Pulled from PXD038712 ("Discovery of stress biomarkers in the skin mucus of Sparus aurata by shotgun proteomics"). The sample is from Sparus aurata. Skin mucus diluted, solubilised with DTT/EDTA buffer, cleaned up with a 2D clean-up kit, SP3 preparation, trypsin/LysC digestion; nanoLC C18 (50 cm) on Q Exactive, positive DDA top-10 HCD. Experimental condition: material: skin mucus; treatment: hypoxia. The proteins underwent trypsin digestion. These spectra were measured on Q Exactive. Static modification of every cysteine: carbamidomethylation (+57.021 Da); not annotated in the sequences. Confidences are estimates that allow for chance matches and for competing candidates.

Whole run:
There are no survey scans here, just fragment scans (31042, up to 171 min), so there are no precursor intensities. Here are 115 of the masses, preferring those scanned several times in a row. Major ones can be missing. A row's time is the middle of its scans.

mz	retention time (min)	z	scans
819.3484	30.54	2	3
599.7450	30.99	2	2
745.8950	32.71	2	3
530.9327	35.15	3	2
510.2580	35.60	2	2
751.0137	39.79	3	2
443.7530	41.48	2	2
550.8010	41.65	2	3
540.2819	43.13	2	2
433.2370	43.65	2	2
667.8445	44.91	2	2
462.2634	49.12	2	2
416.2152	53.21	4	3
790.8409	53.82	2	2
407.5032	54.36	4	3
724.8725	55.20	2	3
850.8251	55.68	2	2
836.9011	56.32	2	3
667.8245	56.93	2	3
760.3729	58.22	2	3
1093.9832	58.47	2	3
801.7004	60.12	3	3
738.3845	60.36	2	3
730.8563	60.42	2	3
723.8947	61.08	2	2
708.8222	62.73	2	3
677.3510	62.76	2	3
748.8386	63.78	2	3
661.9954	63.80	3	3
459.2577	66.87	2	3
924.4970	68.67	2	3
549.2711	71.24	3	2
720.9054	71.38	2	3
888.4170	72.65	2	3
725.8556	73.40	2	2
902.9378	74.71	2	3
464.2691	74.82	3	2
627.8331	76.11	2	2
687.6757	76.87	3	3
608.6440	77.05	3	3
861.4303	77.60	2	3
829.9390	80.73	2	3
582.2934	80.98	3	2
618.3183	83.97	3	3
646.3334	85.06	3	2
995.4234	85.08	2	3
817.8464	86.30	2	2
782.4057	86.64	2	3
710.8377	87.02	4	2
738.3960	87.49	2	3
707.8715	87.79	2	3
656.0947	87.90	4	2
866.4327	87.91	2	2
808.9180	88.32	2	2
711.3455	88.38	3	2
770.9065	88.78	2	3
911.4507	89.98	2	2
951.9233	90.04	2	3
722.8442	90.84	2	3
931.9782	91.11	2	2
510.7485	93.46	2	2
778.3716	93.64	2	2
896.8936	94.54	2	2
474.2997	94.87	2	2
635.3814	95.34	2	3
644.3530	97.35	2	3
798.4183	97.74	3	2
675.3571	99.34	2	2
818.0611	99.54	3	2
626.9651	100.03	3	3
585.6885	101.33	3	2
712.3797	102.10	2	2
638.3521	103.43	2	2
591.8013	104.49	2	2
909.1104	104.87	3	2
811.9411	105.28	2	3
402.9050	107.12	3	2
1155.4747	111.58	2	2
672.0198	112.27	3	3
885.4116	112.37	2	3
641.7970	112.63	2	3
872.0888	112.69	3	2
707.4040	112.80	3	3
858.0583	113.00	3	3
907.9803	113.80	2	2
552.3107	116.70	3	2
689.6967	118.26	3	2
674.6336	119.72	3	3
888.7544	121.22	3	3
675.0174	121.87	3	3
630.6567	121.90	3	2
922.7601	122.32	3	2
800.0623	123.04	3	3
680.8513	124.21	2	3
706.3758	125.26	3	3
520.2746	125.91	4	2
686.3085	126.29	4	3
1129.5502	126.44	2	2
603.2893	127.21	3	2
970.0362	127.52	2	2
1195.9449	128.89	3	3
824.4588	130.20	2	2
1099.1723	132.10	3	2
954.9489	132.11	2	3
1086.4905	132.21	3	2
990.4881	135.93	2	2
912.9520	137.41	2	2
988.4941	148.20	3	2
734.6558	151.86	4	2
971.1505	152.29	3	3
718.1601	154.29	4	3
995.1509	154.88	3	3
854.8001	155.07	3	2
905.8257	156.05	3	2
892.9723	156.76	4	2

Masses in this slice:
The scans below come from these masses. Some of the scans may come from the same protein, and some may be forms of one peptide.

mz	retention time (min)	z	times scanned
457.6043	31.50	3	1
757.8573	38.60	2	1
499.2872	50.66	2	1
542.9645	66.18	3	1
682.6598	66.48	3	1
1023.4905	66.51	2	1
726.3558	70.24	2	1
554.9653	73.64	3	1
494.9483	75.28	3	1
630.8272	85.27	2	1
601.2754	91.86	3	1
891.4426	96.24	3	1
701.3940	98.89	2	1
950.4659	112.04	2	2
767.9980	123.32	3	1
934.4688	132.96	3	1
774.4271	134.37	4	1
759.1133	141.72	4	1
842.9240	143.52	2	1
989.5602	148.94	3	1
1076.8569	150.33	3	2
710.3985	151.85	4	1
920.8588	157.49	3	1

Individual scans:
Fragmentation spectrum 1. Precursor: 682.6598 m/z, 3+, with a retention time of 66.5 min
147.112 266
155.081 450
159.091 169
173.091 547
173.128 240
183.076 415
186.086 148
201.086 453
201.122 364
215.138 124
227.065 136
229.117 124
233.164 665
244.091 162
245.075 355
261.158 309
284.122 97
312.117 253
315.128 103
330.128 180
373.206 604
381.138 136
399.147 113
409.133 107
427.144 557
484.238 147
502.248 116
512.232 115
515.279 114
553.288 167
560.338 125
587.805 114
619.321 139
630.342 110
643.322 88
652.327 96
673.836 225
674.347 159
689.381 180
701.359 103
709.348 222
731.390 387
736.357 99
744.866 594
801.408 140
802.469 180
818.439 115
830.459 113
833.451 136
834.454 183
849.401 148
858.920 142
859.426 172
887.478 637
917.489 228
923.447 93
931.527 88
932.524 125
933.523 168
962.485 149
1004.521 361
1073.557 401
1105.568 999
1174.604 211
Call: EAEDIANETWGVTKEPEK
How sure: high
Other candidates: none in contention
Protein: Calreticulin (calr3b, A0A671YW03)
Fragment annotation: y1+ 147.11, W immonium 159.09, a2+ 173.09, int. VT-CO 173.13, b2-H2O+ 183.08, int. AN 186.09, b2+ 201.09, int. VT 201.12, int. ED-H2O 227.07, int. DI 229.12, int. NE 244.09, int. ED 245.08, b3-H2O+ 312.12, int. ANE 315.13, b3+ 330.13, y3+ 373.21, b4-H2O+ 427.14, y4-H2O+ 484.24, y4+ 502.25, y10++ 587.81, y5+ 630.34, y11-H2O++ 643.32, y11++ 652.33, y12++ 709.35, y6+ 731.39, y13-NH3++ 736.36, y13++ 744.87, y14++ 801.41, y7+ 830.46, y15++ 858.92, y15++ isotope 859.43, y8+ 887.48, y16++ 923.45, y9+ 1073.56, y10+ 1174.60

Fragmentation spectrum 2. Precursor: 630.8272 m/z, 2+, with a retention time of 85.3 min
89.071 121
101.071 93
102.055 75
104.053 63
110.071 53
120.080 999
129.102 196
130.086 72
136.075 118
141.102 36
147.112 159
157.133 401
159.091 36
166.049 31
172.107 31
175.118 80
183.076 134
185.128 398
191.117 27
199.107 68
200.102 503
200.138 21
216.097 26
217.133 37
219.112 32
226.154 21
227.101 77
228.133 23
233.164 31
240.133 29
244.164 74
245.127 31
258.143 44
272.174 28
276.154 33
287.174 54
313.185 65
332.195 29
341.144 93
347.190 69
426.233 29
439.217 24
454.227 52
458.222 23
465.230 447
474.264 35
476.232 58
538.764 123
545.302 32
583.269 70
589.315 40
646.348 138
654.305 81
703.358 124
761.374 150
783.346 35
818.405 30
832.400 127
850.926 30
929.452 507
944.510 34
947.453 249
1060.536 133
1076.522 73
Call: ALFPENLEAEK
How sure: high
Other candidates: none in contention
Protein: Osteoclast-stimulating factor 1 (myo1eb, A0A671UE07)
Fragment annotation: E immonium 102.06, F immonium 120.08, y1-H2O+ 129.10, y1-NH3+ 130.09, y1+ 147.11, a2+ 157.13, b2+ 185.13, int. PE-CO 199.11, int. NL-CO 200.14, int. FP-CO 217.13, int. PE 227.10, int. NL 228.13, int. FP 245.13, y2-H2O+ 258.14, y2+ 276.15, b3+ 332.20, int. PEN 341.14, y3+ 347.19, int. PENL 454.23, y4-H2O+ 458.22, y8++ 465.23, y4+ 476.23, y9++ 538.76, int. PENLE 583.27, y5+ 589.32, int. PENLEA 654.31, y6+ 703.36, y7+ 832.40, y8+ 929.45, y9+ 1076.52

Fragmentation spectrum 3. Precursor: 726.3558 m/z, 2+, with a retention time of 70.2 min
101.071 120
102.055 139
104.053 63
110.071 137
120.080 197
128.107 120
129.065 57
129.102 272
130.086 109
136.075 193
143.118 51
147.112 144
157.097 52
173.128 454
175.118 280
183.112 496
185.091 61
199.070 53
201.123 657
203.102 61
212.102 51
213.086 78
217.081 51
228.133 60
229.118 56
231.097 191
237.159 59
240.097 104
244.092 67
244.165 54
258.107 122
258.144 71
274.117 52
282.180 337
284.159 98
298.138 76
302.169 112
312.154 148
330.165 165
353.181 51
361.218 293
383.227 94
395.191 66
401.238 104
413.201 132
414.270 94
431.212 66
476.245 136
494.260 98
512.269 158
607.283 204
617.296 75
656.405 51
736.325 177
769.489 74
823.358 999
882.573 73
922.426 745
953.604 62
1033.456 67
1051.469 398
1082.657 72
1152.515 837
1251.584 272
Call: VTVTEVSEMDSVR
How sure: high
Other candidates: none in contention
Protein: Epiplakin 1 (EPPK1, A0A671YTV5)
Fragment annotation: E immonium 102.06, M immonium 104.05, a2+ 173.13, y1+ 175.12, b2-H2O+ 183.11, int. SE-H2O 199.07, b2+ 201.12, int. TE-CO 203.10, int. TE-H2O 213.09, int. SE 217.08, int. EV 229.12, int. TE 231.10, b3-H2O+ 282.18, int. TVT-H2O 284.16, int. TVT 302.17, int. VTE-H2O 312.15, int. VTE 330.17, y3+ 361.22, b4-H2O+ 383.23, b4+ 401.24, int. TVTE 431.21, y4+ 476.25, b5-H2O+ 512.27, y5+ 607.28, y11-H2O++ 617.30, y6+ 736.33, y7+ 823.36, y8+ 922.43, y9-H2O+ 1033.46, y9+ 1051.47, y10+ 1152.52, y11+ 1251.58

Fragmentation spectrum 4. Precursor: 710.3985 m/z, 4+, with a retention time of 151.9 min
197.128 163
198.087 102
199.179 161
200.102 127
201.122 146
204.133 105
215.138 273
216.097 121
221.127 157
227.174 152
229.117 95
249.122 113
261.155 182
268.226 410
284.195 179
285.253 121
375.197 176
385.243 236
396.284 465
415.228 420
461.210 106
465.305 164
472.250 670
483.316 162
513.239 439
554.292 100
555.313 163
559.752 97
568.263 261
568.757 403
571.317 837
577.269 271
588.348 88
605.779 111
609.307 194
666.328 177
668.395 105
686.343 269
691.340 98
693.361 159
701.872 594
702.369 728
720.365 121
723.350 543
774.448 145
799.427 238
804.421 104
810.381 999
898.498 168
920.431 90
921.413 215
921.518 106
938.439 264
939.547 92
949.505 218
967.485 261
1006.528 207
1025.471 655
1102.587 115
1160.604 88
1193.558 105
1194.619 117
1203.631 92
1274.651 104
Call: GLLTPGTSLVLLEAQAATGFVIDPVNNK
How sure: fairly high
Other candidates: none in contention
Protein: Epiplakin 1 (EPPK1, A0A671YTV5)
Fragment annotation: y2+ 261.16, b3+ 284.20, y3+ 375.20, b4+ 385.24, y5-NH3+ 554.29, y5+ 571.32, y6+ 686.34, y7+ 799.43, y8+ 898.50, b10+ 939.55, y10+ 1102.59, y11+ 1203.63

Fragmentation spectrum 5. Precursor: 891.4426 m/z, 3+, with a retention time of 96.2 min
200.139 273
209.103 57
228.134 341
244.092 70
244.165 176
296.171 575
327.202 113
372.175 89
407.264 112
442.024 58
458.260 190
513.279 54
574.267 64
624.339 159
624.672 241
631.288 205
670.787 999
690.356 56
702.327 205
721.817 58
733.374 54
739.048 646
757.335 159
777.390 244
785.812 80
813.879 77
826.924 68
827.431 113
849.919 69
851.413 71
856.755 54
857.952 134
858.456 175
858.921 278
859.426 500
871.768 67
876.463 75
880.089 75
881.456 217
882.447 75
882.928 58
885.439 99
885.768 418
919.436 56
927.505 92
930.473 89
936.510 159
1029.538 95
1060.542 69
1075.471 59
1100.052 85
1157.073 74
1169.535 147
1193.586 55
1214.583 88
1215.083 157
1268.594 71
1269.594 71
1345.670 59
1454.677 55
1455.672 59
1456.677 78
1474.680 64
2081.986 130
Call: NIDDGTADRPYSHALVAGIDRYPR
How sure: fairly high
Other candidates: none in contention
Protein: 60S ribosomal protein L27 (RPL27, A0A671X2M2)
Fragment annotation: a2+ 200.14, b2+ 228.13, y4++ 296.17, b13++ 721.82, b14++ 757.34, y21+++ 777.39, b15++ 813.88, y15++ 857.95, y7-H2O+ 858.46, y7+ 876.46, precursor-H2O+++ 885.44, precursor-NH3+++ 885.77, y8-NH3+ 930.47, y9-NH3+ 1029.54, y21-NH3++ 1157.07, y22-NH3++ 1214.58, y22-NH3++ isotope 1215.08, b20+ 2081.99

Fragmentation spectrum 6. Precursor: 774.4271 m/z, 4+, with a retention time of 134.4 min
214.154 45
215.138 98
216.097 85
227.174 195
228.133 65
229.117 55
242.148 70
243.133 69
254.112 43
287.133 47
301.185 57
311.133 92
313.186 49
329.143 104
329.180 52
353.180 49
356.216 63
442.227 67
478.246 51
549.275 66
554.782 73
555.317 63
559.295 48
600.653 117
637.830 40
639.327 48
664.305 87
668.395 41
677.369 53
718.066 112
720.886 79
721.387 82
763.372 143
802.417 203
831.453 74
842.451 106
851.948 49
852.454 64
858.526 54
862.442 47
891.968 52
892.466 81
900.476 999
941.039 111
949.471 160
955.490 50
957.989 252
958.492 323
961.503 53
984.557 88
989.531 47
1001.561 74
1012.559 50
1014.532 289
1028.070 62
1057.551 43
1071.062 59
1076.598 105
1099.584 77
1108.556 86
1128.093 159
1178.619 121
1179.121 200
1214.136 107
Call: LLEAQIATGGIIDPVYSHRVPVQVAYER
How sure: fairly high
Other candidates: none in contention
Protein: Epiplakin 1 (EPPK1, A0A671YTV5)
Fragment annotation: int. QI-CO 214.15, int. LE-CO 215.14, int. TGG 216.10, b2+ 227.17, int. VQ 228.13, int. ID 229.12, int. QI 242.15, int. LE 243.13, y2-NH3+ 287.13, int. EAQ-H2O 311.13, int. AQI 313.19, int. EAQ 329.14, int. TGGI 329.18, b3+ 356.22, int. LEAQ 442.23, y15+++ 600.65, b6+ 668.40, y11++ 677.37, y12++ 720.89, y12++ isotope 721.39, y13++ 802.42, y14++ 851.95, y14++ isotope 852.45, y15-NH3++ 891.97, y15-NH3++ isotope 892.47, y15++ 900.48, y16-NH3++ 949.47, y16++ 957.99, y16++ isotope 958.49, y8+ 961.50, y17++ 1014.53, y19++ 1099.58, y20++ 1128.09, y21++ 1178.62, y21++ isotope 1179.12, y22++ 1214.14

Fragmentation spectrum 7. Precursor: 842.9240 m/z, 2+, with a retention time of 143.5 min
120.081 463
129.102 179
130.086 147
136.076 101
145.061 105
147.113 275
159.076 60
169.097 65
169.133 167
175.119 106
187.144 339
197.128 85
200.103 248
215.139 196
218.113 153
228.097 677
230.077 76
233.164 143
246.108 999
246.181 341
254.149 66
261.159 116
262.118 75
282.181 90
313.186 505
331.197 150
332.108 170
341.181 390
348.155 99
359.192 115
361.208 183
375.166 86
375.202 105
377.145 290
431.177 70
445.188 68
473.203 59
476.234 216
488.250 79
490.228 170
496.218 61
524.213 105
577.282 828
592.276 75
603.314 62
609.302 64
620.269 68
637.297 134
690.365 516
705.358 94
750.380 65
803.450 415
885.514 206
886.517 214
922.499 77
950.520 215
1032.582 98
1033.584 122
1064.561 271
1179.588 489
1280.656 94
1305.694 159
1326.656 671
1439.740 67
Call: SGTIFDNFLITDDVK
How sure: high
Other candidates: none in contention
Protein: Calreticulin (calr3b, A0A671YW03)
Fragment annotation: F immonium 120.08, y1-H2O+ 129.10, y1-NH3+ 130.09, b2+ 145.06, y1+ 147.11, int. GT 159.08, int. TI-CO 187.14, int. TI-H2O 197.13, int. TI 215.14, a3+ 218.11, b3-H2O+ 228.10, int. DN 230.08, int. IF-CO 233.16, b3+ 246.11, y2+ 246.18, int. IF 261.16, int. NF 262.12, a4+ 331.20, int. TDD 332.11, b4-H2O+ 341.18, b4+ 359.19, y3+ 361.21, int. NFL 375.20, int. FDN 377.15, int. TDDV 431.18, y4+ 476.23, b5-H2O+ 488.25, int. IFDN 490.23, int. FDNF 524.21, y5+ 577.28, y6+ 690.37, y7+ 803.45, y8+ 950.52, y9+ 1064.56, y10+ 1179.59, y11+ 1326.66, y12+ 1439.74

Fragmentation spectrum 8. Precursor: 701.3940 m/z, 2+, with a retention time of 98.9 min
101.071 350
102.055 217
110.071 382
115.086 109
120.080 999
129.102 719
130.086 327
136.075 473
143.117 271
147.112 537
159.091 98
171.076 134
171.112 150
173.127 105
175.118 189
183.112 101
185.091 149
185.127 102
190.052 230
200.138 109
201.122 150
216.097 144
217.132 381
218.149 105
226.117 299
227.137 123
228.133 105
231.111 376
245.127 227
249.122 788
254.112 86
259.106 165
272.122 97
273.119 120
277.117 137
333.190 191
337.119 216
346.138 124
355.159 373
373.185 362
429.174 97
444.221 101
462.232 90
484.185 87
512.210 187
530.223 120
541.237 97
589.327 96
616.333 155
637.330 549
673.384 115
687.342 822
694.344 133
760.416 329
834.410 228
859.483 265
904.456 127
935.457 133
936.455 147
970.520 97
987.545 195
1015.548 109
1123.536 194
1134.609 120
Call: GLPFQVSGQEIVK
How sure: fairly high
Other candidates: none in contention
Protein: G-rich RNA sequence binding factor 1 (grsf1, A0A671U8V4)
Fragment annotation: Q immonium 101.07, E immonium 102.06, F immonium 120.08, y1-H2O+ 129.10, y1-NH3+ 130.09, a2+ 143.12, y1+ 147.11, b2+ 171.11, int. SGQ 273.12, int. PFQ 373.19, int. FQVS 462.23, y11++ 616.33, y6+ 673.38, y7+ 760.42, y8+ 859.48, y9-NH3+ 970.52, y9+ 987.55, y10+ 1134.61

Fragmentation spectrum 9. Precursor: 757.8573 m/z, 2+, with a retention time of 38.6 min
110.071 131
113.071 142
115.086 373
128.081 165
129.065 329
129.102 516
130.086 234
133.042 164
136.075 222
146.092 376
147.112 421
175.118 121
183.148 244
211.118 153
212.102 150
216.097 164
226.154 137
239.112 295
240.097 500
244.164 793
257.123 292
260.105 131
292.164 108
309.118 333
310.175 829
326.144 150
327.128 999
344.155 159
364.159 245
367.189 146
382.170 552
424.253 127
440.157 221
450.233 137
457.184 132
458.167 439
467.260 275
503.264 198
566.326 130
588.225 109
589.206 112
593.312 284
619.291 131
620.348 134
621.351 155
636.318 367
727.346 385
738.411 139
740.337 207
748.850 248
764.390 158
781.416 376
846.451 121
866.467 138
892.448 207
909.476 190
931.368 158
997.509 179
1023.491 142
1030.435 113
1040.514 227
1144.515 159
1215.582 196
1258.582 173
Call: QQSMMQSQVR[+0.9840]YK
How sure: fairly high
Other candidates: none in contention
Protein: LIM and SH3 domain protein 1 (LASP1, A0A671W8L0)
Fragment annotation: y1-H2O+ 129.10, y1-NH3+ 130.09, Y immonium 136.08, y1+ 147.11, int. QS 216.10, b2-H2O+ 239.11, b2-NH3+ 240.10, b2+ 257.12, int. MQ 260.11, y2-H2O+ 292.16, y2+ 310.18, b3-H2O+ 326.14, b3-NH3+ 327.13, b3+ 344.16, y3-NH3+ 450.23, b4-H2O+ 457.18, b4-NH3+ 458.17, y3+ 467.26, y4+ 566.33, b5-H2O+ 588.23, b5-NH3+ 589.21, precursor-H2O++ 748.85, y6-NH3+ 764.39, y6+ 781.42, y7-NH3+ 892.45, y7+ 909.48, b8-H2O+ 931.37, y8-NH3+ 1023.49, b9-H2O+ 1030.44, y8+ 1040.51, y10+ 1258.58

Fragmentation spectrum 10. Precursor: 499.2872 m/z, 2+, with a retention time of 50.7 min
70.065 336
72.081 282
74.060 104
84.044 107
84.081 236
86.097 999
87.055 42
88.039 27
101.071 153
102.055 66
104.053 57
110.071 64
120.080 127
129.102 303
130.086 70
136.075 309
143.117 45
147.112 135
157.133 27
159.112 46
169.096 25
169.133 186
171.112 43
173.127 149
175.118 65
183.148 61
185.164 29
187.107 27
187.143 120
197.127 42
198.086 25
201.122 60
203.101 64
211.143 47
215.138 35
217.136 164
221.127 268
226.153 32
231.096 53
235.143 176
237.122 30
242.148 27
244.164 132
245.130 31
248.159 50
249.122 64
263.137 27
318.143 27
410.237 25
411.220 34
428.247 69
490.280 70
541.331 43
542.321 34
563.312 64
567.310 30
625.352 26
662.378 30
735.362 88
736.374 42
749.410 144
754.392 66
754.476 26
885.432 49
Call: QSLQLPSPK
How sure: high
Other candidates: none in contention
Protein: Alpha-L-fucosidase (FUCA1, A0A671U1Y4)
Fragment annotation: P immonium 70.07, Q-NH3 immonium 84.04, K-NH3 immonium 84.08, L/I immonium 86.10, a1+ 101.07, y1-H2O+ 129.10, y1-NH3+ 130.09, y1+ 147.11, b2-H2O+ 198.09, y2-H2O+ 226.15, y2+ 244.16, y4-H2O+ 410.24, y4-NH3+ 411.22, y4+ 428.25, precursor-H2O++ 490.28, y5+ 541.33

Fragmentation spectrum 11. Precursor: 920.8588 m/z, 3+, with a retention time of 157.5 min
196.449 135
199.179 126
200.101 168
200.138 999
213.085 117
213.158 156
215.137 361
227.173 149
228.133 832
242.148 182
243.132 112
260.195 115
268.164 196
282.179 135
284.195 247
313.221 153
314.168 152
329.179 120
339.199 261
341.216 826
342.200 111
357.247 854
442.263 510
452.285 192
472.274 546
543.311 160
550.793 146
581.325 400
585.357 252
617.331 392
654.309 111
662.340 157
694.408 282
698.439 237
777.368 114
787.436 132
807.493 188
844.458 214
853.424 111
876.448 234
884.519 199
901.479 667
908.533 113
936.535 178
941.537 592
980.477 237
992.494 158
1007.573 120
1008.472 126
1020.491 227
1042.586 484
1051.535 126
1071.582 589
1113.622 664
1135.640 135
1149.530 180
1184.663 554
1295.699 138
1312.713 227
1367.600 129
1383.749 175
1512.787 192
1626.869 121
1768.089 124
Call: NLLTPGIALELLEAQAATGWIIDPIK
How sure: high
Other candidates: none in contention
Protein: Epiplakin 1 (EPPK1, A0A671YTV5)
Fragment annotation: int. LL-CO 199.18, int. AQ 200.10, a2+ 200.14, int. DP 213.09, int. LT 215.14, int. LL 227.17, b2+ 228.13, int. GIA 242.15, int. LE 243.13, y2+ 260.20, int. PGI 268.16, a3+ 313.22, int. ALE 314.17, int. PGIA 339.20, b3+ 341.22, int. IID 342.20, y3+ 357.25, b4+ 442.26, int. PGIAL 452.29, y4+ 472.27, int. PGIALE 581.33, y5+ 585.36, y6+ 698.44, y7+ 884.52, y8+ 941.54, y9+ 1042.59, y10+ 1113.62, y11+ 1184.66, y12-NH3+ 1295.70, y12+ 1312.71, y13+ 1383.75, y14+ 1512.79

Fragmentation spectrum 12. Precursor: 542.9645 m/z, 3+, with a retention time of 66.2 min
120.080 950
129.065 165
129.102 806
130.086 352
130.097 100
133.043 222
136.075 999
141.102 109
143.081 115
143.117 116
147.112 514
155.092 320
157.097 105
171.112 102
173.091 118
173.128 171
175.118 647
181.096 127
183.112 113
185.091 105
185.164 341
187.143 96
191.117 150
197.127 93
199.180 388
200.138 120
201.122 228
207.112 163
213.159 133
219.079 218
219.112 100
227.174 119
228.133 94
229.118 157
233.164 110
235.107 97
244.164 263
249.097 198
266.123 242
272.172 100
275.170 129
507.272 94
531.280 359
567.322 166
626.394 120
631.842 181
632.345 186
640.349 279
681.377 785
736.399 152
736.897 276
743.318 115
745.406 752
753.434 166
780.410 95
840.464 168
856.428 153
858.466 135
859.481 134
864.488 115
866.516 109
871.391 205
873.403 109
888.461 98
Call: HQVEYLGLRENIR
How sure: high
Other candidates: none in contention
Protein: Osteoclast-stimulating factor 1 (myo1eb, A0A671UE07)
Fragment annotation: Y immonium 136.08, y1+ 175.12, b2-NH3+ 249.10, b2+ 266.12, y4+ 531.28, y9++ 567.32, y10++ 631.84, y10++ isotope 632.35, y11++ 681.38, y12-H2O++ 736.40, y12-NH3++ 736.90, y12++ 745.41, y7-NH3+ 840.46

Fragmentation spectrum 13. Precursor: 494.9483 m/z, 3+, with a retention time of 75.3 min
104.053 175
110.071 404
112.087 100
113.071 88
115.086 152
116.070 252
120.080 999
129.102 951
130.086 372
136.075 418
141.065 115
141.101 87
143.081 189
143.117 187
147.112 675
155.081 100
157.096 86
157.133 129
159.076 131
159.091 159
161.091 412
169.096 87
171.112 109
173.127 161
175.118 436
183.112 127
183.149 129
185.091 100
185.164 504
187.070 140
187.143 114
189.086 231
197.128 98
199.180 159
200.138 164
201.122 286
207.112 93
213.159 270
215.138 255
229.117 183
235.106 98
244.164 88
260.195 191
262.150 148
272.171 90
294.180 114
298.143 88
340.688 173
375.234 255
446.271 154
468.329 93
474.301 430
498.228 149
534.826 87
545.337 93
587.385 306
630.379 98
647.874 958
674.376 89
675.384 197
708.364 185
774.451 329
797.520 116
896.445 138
Call: TSPERDPLIVLSR
How sure: high
Other candidates: none in contention
Protein: Protein O-glucosyltransferase 1 (POGLUT1, A0A671UGS6)
Fragment annotation: R-NH3 immonium 112.09, a2+ 161.09, y1+ 175.12, b2+ 189.09, y2+ 262.15, y3+ 375.23, y4+ 474.30, int. PERD 498.23, y9++ 534.83, y5+ 587.39, y11++ 647.87, int. PERDPL 708.36, y7+ 797.52, b8+ 896.45

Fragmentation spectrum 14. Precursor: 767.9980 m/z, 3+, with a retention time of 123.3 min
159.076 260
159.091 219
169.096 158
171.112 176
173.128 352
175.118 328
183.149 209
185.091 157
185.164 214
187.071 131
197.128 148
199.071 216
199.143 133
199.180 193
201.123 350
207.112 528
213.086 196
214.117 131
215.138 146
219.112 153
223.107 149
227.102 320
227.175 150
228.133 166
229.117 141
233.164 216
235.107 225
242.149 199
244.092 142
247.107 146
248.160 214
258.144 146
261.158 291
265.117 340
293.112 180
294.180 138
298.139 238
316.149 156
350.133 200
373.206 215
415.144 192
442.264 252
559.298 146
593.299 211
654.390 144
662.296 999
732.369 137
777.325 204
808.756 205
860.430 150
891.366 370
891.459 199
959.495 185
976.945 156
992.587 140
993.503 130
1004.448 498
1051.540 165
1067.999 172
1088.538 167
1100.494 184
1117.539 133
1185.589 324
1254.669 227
Call: EYFNEEMNQILNDPSDDTK
How sure: fairly high
Other candidates: none in contention
Protein: Epiplakin 1 (EPPK1, A0A671YTV5)
Fragment annotation: y2+ 248.16, a2+ 265.12, b2+ 293.11, int. DPSD 415.14, y6+ 662.30, y7+ 777.33, y8+ 891.37, y9+ 1004.45, y10+ 1117.54

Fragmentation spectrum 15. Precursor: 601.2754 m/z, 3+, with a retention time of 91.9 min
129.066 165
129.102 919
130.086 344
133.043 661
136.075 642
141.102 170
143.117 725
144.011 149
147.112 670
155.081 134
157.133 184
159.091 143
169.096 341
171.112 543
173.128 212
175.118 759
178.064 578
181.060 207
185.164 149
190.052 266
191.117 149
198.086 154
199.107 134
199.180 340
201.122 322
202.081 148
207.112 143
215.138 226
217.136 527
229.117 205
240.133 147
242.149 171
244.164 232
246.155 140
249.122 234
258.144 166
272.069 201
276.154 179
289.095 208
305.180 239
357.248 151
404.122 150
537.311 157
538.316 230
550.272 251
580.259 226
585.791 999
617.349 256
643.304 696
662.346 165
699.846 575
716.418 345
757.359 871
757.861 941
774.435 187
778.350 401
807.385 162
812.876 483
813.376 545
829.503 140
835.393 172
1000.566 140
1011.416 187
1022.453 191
Call: CQDLDAFQSWGYRR
How sure: high
Other candidates: none in contention
Protein: Alpha-L-fucosidase (FUCA1, A0A671U1Y4)
Fragment annotation: a1+ 133.04, Y immonium 136.08, W immonium 159.09, y1+ 175.12, b2-NH3+ 272.07, y4++ 276.15, b2+ 289.10, b3+ 404.12, y8++ 550.27, y9++ 585.79, y10++ 643.30, y11++ 699.85, y12++ 757.36, y12++ isotope 757.86, y6-NH3+ 807.39, y13-NH3++ 812.88, y13-NH3++ isotope 813.38

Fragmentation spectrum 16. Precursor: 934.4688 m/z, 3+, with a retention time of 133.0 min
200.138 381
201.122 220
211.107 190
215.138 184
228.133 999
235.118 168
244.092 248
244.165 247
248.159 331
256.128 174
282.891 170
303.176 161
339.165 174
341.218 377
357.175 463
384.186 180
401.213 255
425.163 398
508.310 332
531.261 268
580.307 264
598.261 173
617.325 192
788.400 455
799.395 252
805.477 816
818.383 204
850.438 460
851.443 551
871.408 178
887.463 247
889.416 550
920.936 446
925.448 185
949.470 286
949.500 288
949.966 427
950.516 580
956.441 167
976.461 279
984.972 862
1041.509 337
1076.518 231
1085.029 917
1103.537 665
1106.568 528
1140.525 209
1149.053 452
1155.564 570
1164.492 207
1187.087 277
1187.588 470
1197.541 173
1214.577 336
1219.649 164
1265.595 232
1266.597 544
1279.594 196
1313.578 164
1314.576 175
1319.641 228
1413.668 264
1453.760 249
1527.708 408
Call: GNSGLGFSIAGGTDNPHIGEDPSIFITK
How sure: fairly high
Other candidates: none in contention
Protein: Disks large homolog 1 (LOC115590749, A0A671YPS3)
Fragment annotation: int. GLG 228.13, y2+ 248.16, y4+ 508.31, y7+ 805.48, y18++ 949.47, y18++ isotope 949.97, y19-NH3++ 976.46, y19++ 984.97, y20++ 1041.51, y21-NH3++ 1076.52, y21++ 1085.03, y10+ 1106.57, y23++ 1187.09, y23++ isotope 1187.59, y11+ 1219.65, y13+ 1453.76

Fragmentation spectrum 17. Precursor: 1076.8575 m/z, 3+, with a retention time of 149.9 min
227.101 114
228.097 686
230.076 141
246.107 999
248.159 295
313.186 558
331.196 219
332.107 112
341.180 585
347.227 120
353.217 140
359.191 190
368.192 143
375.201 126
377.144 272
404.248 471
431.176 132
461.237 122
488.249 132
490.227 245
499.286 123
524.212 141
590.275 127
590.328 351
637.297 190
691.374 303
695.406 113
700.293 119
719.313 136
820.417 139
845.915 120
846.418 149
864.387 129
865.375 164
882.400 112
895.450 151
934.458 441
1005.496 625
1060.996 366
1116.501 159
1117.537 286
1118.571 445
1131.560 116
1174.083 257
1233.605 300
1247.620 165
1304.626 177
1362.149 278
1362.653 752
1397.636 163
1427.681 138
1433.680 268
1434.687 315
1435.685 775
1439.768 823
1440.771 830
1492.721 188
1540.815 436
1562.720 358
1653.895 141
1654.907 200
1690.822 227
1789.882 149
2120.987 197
Relative to scan 7, the neutral mass is about 1543.72 Da heavier. Recurring here: scan 7's b3+ and b4+. Moved by the same mass: scan 7's y1+ to 1690.82 (y15+ here), y2+ to 1789.88 (y16+ here), y5+ to 2120.99 (y19+ here).
Call: SGTIFDNFLITDDVKEAEDIANETWGVTK
How sure: high
Other candidates: none in contention
Protein: Calreticulin (calr3b, A0A671YW03)
Fragment annotation: b3-H2O+ 228.10, int. DN 230.08, b3+ 246.11, y2+ 248.16, a4+ 331.20, int. TDD 332.11, b4-H2O+ 341.18, y3+ 347.23, b4+ 359.19, int. NFL 375.20, int. FDN 377.14, y4+ 404.25, int. TDDV 431.18, b5-H2O+ 488.25, int. IFDN 490.23, int. FDNF 524.21, y5+ 590.33, y6+ 691.37, y7+ 820.42, y15++ 845.92, y15++ isotope 846.42, b8-H2O+ 864.39, b8-NH3+ 865.38, b8+ 882.40, y16++ 895.45, y8+ 934.46, y9+ 1005.50, y19++ 1061.00, y20++ 1117.54, y10+ 1118.57, y21++ 1174.08, y11+ 1233.61, y22++ 1247.62, y23++ 1304.63, y24++ 1362.15, y12+ 1362.65, y13+ 1433.68, y13+ isotope 1434.69, y25++ 1435.69, y14+ 1562.72, y15+ 1690.82, y16+ 1789.88, y19+ 2120.99

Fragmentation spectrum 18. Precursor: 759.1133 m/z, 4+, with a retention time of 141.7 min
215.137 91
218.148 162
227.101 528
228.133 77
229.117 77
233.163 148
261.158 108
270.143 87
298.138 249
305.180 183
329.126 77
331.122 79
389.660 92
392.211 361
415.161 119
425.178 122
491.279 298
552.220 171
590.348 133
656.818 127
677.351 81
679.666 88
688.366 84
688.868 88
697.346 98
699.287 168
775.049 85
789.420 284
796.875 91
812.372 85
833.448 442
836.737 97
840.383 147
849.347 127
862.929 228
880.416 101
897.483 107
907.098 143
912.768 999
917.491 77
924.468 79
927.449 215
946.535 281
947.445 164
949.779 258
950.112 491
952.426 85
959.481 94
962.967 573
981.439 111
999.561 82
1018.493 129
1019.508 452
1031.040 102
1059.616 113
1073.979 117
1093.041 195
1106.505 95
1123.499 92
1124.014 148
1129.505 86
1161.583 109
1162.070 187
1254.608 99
Call: APEPMGEHFIAESFDRGTLDGWVVSSAK
How sure: high
Other candidates: none in contention
Protein: Calnexin (CANX, A0A671UDM8)
Fragment annotation: int. TL 215.14, y2+ 218.15, int. PE 227.10, int. LD 229.12, int. FI-CO 233.16, int. FI 261.16, a3+ 270.14, b3+ 298.14, y3+ 305.18, y4+ 392.21, int. EPMG 415.16, b8++ 425.18, y5+ 491.28, int. PMGEH 552.22, y6+ 590.35, y13++ 688.37, y13++ isotope 688.87, int. PMGEHF 699.29, y8+ 833.45, y23+++ 836.74, b8+ 849.35, y16++ 862.93, y24+++ 880.42, y25+++ 912.77, y17++ 927.45, y18++ 962.97, y19++ 1019.51, y20++ 1093.04, b21++ 1129.51, y23++ 1254.61

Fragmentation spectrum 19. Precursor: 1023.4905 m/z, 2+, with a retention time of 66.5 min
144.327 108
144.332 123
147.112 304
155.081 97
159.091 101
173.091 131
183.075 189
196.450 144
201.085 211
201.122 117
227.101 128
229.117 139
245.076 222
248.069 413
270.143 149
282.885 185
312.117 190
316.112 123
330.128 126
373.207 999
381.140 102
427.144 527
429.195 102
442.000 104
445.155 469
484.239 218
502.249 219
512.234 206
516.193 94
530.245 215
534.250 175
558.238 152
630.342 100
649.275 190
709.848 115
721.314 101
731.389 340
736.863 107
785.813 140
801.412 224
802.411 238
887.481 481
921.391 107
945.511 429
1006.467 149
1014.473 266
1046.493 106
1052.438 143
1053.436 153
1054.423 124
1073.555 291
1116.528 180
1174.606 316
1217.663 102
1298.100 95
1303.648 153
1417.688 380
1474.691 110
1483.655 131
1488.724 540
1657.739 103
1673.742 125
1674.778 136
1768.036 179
The same neutral mass as scan 1, at another charge and at about the same time. Recurring here: scan 1's y3+, y4+, y5+, y6+, y8+, y9+, y10+ and y14++.
Call: EAEDIANETWGVTKEPEK
How sure: high
Other candidates: none in contention
Protein: Calreticulin (calr3b, A0A671YW03)
Fragment annotation: y1+ 147.11, W immonium 159.09, a2+ 173.09, b2-H2O+ 183.08, b2+ 201.09, int. VT 201.12, int. EP 227.10, int. DI 229.12, int. ED 245.08, b3-H2O+ 312.12, int. AED 316.11, b3+ 330.13, y3+ 373.21, b4-H2O+ 427.14, int. AEDI 429.20, b4+ 445.16, y4-H2O+ 484.24, y4+ 502.25, a5+ 530.25, b5+ 558.24, y5+ 630.34, y6+ 731.39, y14++ 801.41, y8+ 887.48, precursor-H2O++ 1014.47, y9+ 1073.56, y10+ 1174.61, y11+ 1303.65, y12+ 1417.69, y13+ 1488.72

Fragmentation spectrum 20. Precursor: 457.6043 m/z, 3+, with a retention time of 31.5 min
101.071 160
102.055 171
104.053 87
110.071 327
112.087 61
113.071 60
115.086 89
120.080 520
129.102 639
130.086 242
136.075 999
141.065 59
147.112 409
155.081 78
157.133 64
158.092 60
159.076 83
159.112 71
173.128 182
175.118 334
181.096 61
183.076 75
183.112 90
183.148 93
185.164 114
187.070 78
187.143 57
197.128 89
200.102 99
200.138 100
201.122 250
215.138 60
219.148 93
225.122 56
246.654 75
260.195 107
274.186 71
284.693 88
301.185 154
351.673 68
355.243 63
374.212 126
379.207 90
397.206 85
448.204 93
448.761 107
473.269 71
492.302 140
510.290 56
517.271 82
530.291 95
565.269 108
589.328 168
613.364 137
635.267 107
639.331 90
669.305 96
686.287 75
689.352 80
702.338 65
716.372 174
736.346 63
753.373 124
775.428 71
Call: KKEPLSVNLQSK
How sure: fairly high
Other candidates: none in contention
Protein: Ribosomal L1 domain-containing protein 1 (rsl1d1, A0A671V373)
Fragment annotation: Q immonium 101.07, E immonium 102.06, b2++ 129.10, y1-NH3+ 130.09, y1+ 147.11, b8++ 448.76, y5+ 589.33, y7+ 775.43

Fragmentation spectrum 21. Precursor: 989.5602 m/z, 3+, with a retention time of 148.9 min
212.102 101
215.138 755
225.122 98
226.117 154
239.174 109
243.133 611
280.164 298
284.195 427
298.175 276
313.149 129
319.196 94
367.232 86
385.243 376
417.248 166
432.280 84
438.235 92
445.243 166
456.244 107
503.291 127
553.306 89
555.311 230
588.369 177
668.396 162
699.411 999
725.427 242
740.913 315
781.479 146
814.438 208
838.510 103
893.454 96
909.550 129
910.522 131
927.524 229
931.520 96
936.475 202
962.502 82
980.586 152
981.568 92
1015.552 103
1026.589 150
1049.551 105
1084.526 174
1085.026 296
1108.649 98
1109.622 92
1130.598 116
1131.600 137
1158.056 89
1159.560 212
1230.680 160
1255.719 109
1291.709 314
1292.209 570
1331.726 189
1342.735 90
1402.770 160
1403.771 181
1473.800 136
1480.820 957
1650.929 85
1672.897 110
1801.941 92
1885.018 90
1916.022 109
Against scan 4, the neutral mass is about 128.09 Da heavier. Shared peaks include that scan's b3+ and b4+. Shifted by that mass: scan 4's y3+ to 503.29 (y4+ here), y5+ to 699.41 (y6+ here), y6+ to 814.44 (y7+ here), y7+ to 927.52 (y8+ here), y8+ to 1026.59 (y9+ here).
Call: GLLTPGTSLVLLEAQAATGFVIDPVNNKK
How sure: fairly high
Other candidates: none in contention
Protein: Epiplakin 1 (EPPK1, A0A671YTV5)
Fragment annotation: b3+ 284.20, b4-H2O+ 367.23, b4+ 385.24, int. GFVI 417.25, int. PGTSL 456.24, y4+ 503.29, int. PVNNK 553.31, int. PGTSLV 555.31, y6+ 699.41, y7+ 814.44, y8+ 927.52, y9+ 1026.59, y11+ 1230.68, y25++ 1291.71, y25++ isotope 1292.21, y12+ 1331.73, y13+ 1402.77, y13+ isotope 1403.77, y14+ 1473.80, y16+ 1672.90, y17+ 1801.94

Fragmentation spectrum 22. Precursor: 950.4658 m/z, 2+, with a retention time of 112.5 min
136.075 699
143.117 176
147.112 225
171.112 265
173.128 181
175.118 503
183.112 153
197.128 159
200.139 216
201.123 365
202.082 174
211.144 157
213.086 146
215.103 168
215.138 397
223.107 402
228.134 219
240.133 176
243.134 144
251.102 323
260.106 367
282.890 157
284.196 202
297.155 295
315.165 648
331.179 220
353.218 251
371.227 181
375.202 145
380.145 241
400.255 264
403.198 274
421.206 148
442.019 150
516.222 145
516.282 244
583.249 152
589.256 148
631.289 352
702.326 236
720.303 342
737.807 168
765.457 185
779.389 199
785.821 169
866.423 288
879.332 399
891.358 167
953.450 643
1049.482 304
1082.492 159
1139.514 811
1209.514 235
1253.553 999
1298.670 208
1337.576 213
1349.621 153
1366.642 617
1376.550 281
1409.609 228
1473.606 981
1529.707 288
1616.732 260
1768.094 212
Call: GLLSYLNGESSTSTSIDR
How sure: high
Other candidates: none in contention
Protein: Parafibromin (CDC73, A0A671UM12)
Fragment annotation: Y immonium 136.08, a2+ 143.12, b2+ 171.11, y1+ 175.12, b3+ 284.20, b4-H2O+ 353.22, b4+ 371.23, b5-H2O+ 516.28, y7+ 779.39, y8+ 866.42, y9+ 953.45, y10+ 1082.49, y11+ 1139.51, y12+ 1253.55, y13-NH3+ 1349.62, y13+ 1366.64, y14+ 1529.71, y15+ 1616.73
Looks chimeric with: MAGVMAQCGGLECMLNR (2+), giving b3+ 260.11, y9+ 1049.48, y10+ 1209.51, y11+ 1337.58

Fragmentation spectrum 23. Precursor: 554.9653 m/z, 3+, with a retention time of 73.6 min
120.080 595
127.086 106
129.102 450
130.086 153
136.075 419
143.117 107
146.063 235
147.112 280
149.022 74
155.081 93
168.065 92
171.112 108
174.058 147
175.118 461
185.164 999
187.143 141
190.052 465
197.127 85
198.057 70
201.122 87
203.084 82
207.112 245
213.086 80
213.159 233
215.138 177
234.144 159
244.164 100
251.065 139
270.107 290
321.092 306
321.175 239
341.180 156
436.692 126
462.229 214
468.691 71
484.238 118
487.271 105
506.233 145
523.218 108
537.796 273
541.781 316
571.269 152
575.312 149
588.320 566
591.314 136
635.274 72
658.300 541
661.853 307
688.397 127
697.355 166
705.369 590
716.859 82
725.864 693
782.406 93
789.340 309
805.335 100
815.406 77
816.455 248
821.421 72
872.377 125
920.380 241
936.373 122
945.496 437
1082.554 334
Call: VIGPDVHEQLLSAER
How sure: high
Other candidates: none in contention
Protein: Epiplakin 1 (EPPK1, A0A671YTV5)
Fragment annotation: y1+ 175.12, a2+ 185.16, b2+ 213.16, int. GPD 270.11, y4+ 462.23, y9++ 541.78, y5+ 575.31, y10++ 591.31, y6+ 688.40, y12++ 697.36, y13-H2O++ 716.86, y13++ 725.86, y14++ 782.41, y7+ 816.46, y8+ 945.50, y9+ 1082.55

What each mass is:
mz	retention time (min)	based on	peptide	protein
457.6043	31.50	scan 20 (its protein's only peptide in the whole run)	KKEPLSVNLQSK	rsl1d1 (rests on one peptide)
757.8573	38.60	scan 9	QQSMMQSQVR[+0.9840]YK	LASP1
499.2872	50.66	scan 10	QSLQLPSPK	FUCA1
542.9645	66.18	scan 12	HQVEYLGLRENIR	myo1eb
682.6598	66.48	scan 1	EAEDIANETWGVTKEPEK	calr3b
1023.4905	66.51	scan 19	EAEDIANETWGVTKEPEK	calr3b
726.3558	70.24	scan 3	VTVTEVSEMDSVR	EPPK1
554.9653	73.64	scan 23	VIGPDVHEQLLSAER	EPPK1
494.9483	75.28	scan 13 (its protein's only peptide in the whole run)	TSPERDPLIVLSR	POGLUT1 (rests on one peptide)
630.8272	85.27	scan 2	ALFPENLEAEK	myo1eb
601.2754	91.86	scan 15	CQDLDAFQSWGYRR	FUCA1
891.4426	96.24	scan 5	NIDDGTADRPYSHALVAGIDRYPR	RPL27
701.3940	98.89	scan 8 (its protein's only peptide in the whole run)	GLPFQVSGQEIVK	grsf1 (rests on one peptide)
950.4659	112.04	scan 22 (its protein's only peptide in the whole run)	GLLSYLNGESSTSTSIDR	CDC73 (rests on one peptide)
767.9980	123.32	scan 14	EYFNEEMNQILNDPSDDTK	EPPK1
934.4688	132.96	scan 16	GNSGLGFSIAGGTDNPHIGEDPSIFITK	Disks large homolog 1 (A0A671YPS3)
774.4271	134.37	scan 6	LLEAQIATGGIIDPVYSHRVPVQVAYER	EPPK1
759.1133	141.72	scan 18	APEPMGEHFIAESFDRGTLDGWVVSSAK	CANX
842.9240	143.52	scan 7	SGTIFDNFLITDDVK	calr3b
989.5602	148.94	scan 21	GLLTPGTSLVLLEAQAATGFVIDPVNNKK	EPPK1
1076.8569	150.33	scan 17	SGTIFDNFLITDDVKEAEDIANETWGVTK	calr3b
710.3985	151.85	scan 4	GLLTPGTSLVLLEAQAATGFVIDPVNNK	EPPK1
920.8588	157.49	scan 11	NLLTPGIALELLEAQAATGWIIDPIK	EPPK1

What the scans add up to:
- Scans 1, 7, 17 and 19: 3 peptides of Calreticulin (calr3b, A0A671YW03). These scans cover residues 322-354 of its 446 residues.
- Scans 2 and 12: 2 peptides of Osteoclast-stimulating factor 1 (myo1eb, A0A671UE07). These scans cover residues 542-552 and 603-615 of its 1109 residues.
- Scans 3, 4, 6, 11, 14, 21 and 23: 7 peptides of Epiplakin 1 (EPPK1, A0A671YTV5). These scans cover residues 389-407, 932-957, 971-985, 1256-1284, 1535-1547 and 1663-1690 of its 3531 residues.
- Scans 10 and 15: 2 peptides of Alpha-L-fucosidase (FUCA1, A0A671U1Y4). These scans cover residues 288-301 and 399-407 of its 458 residues.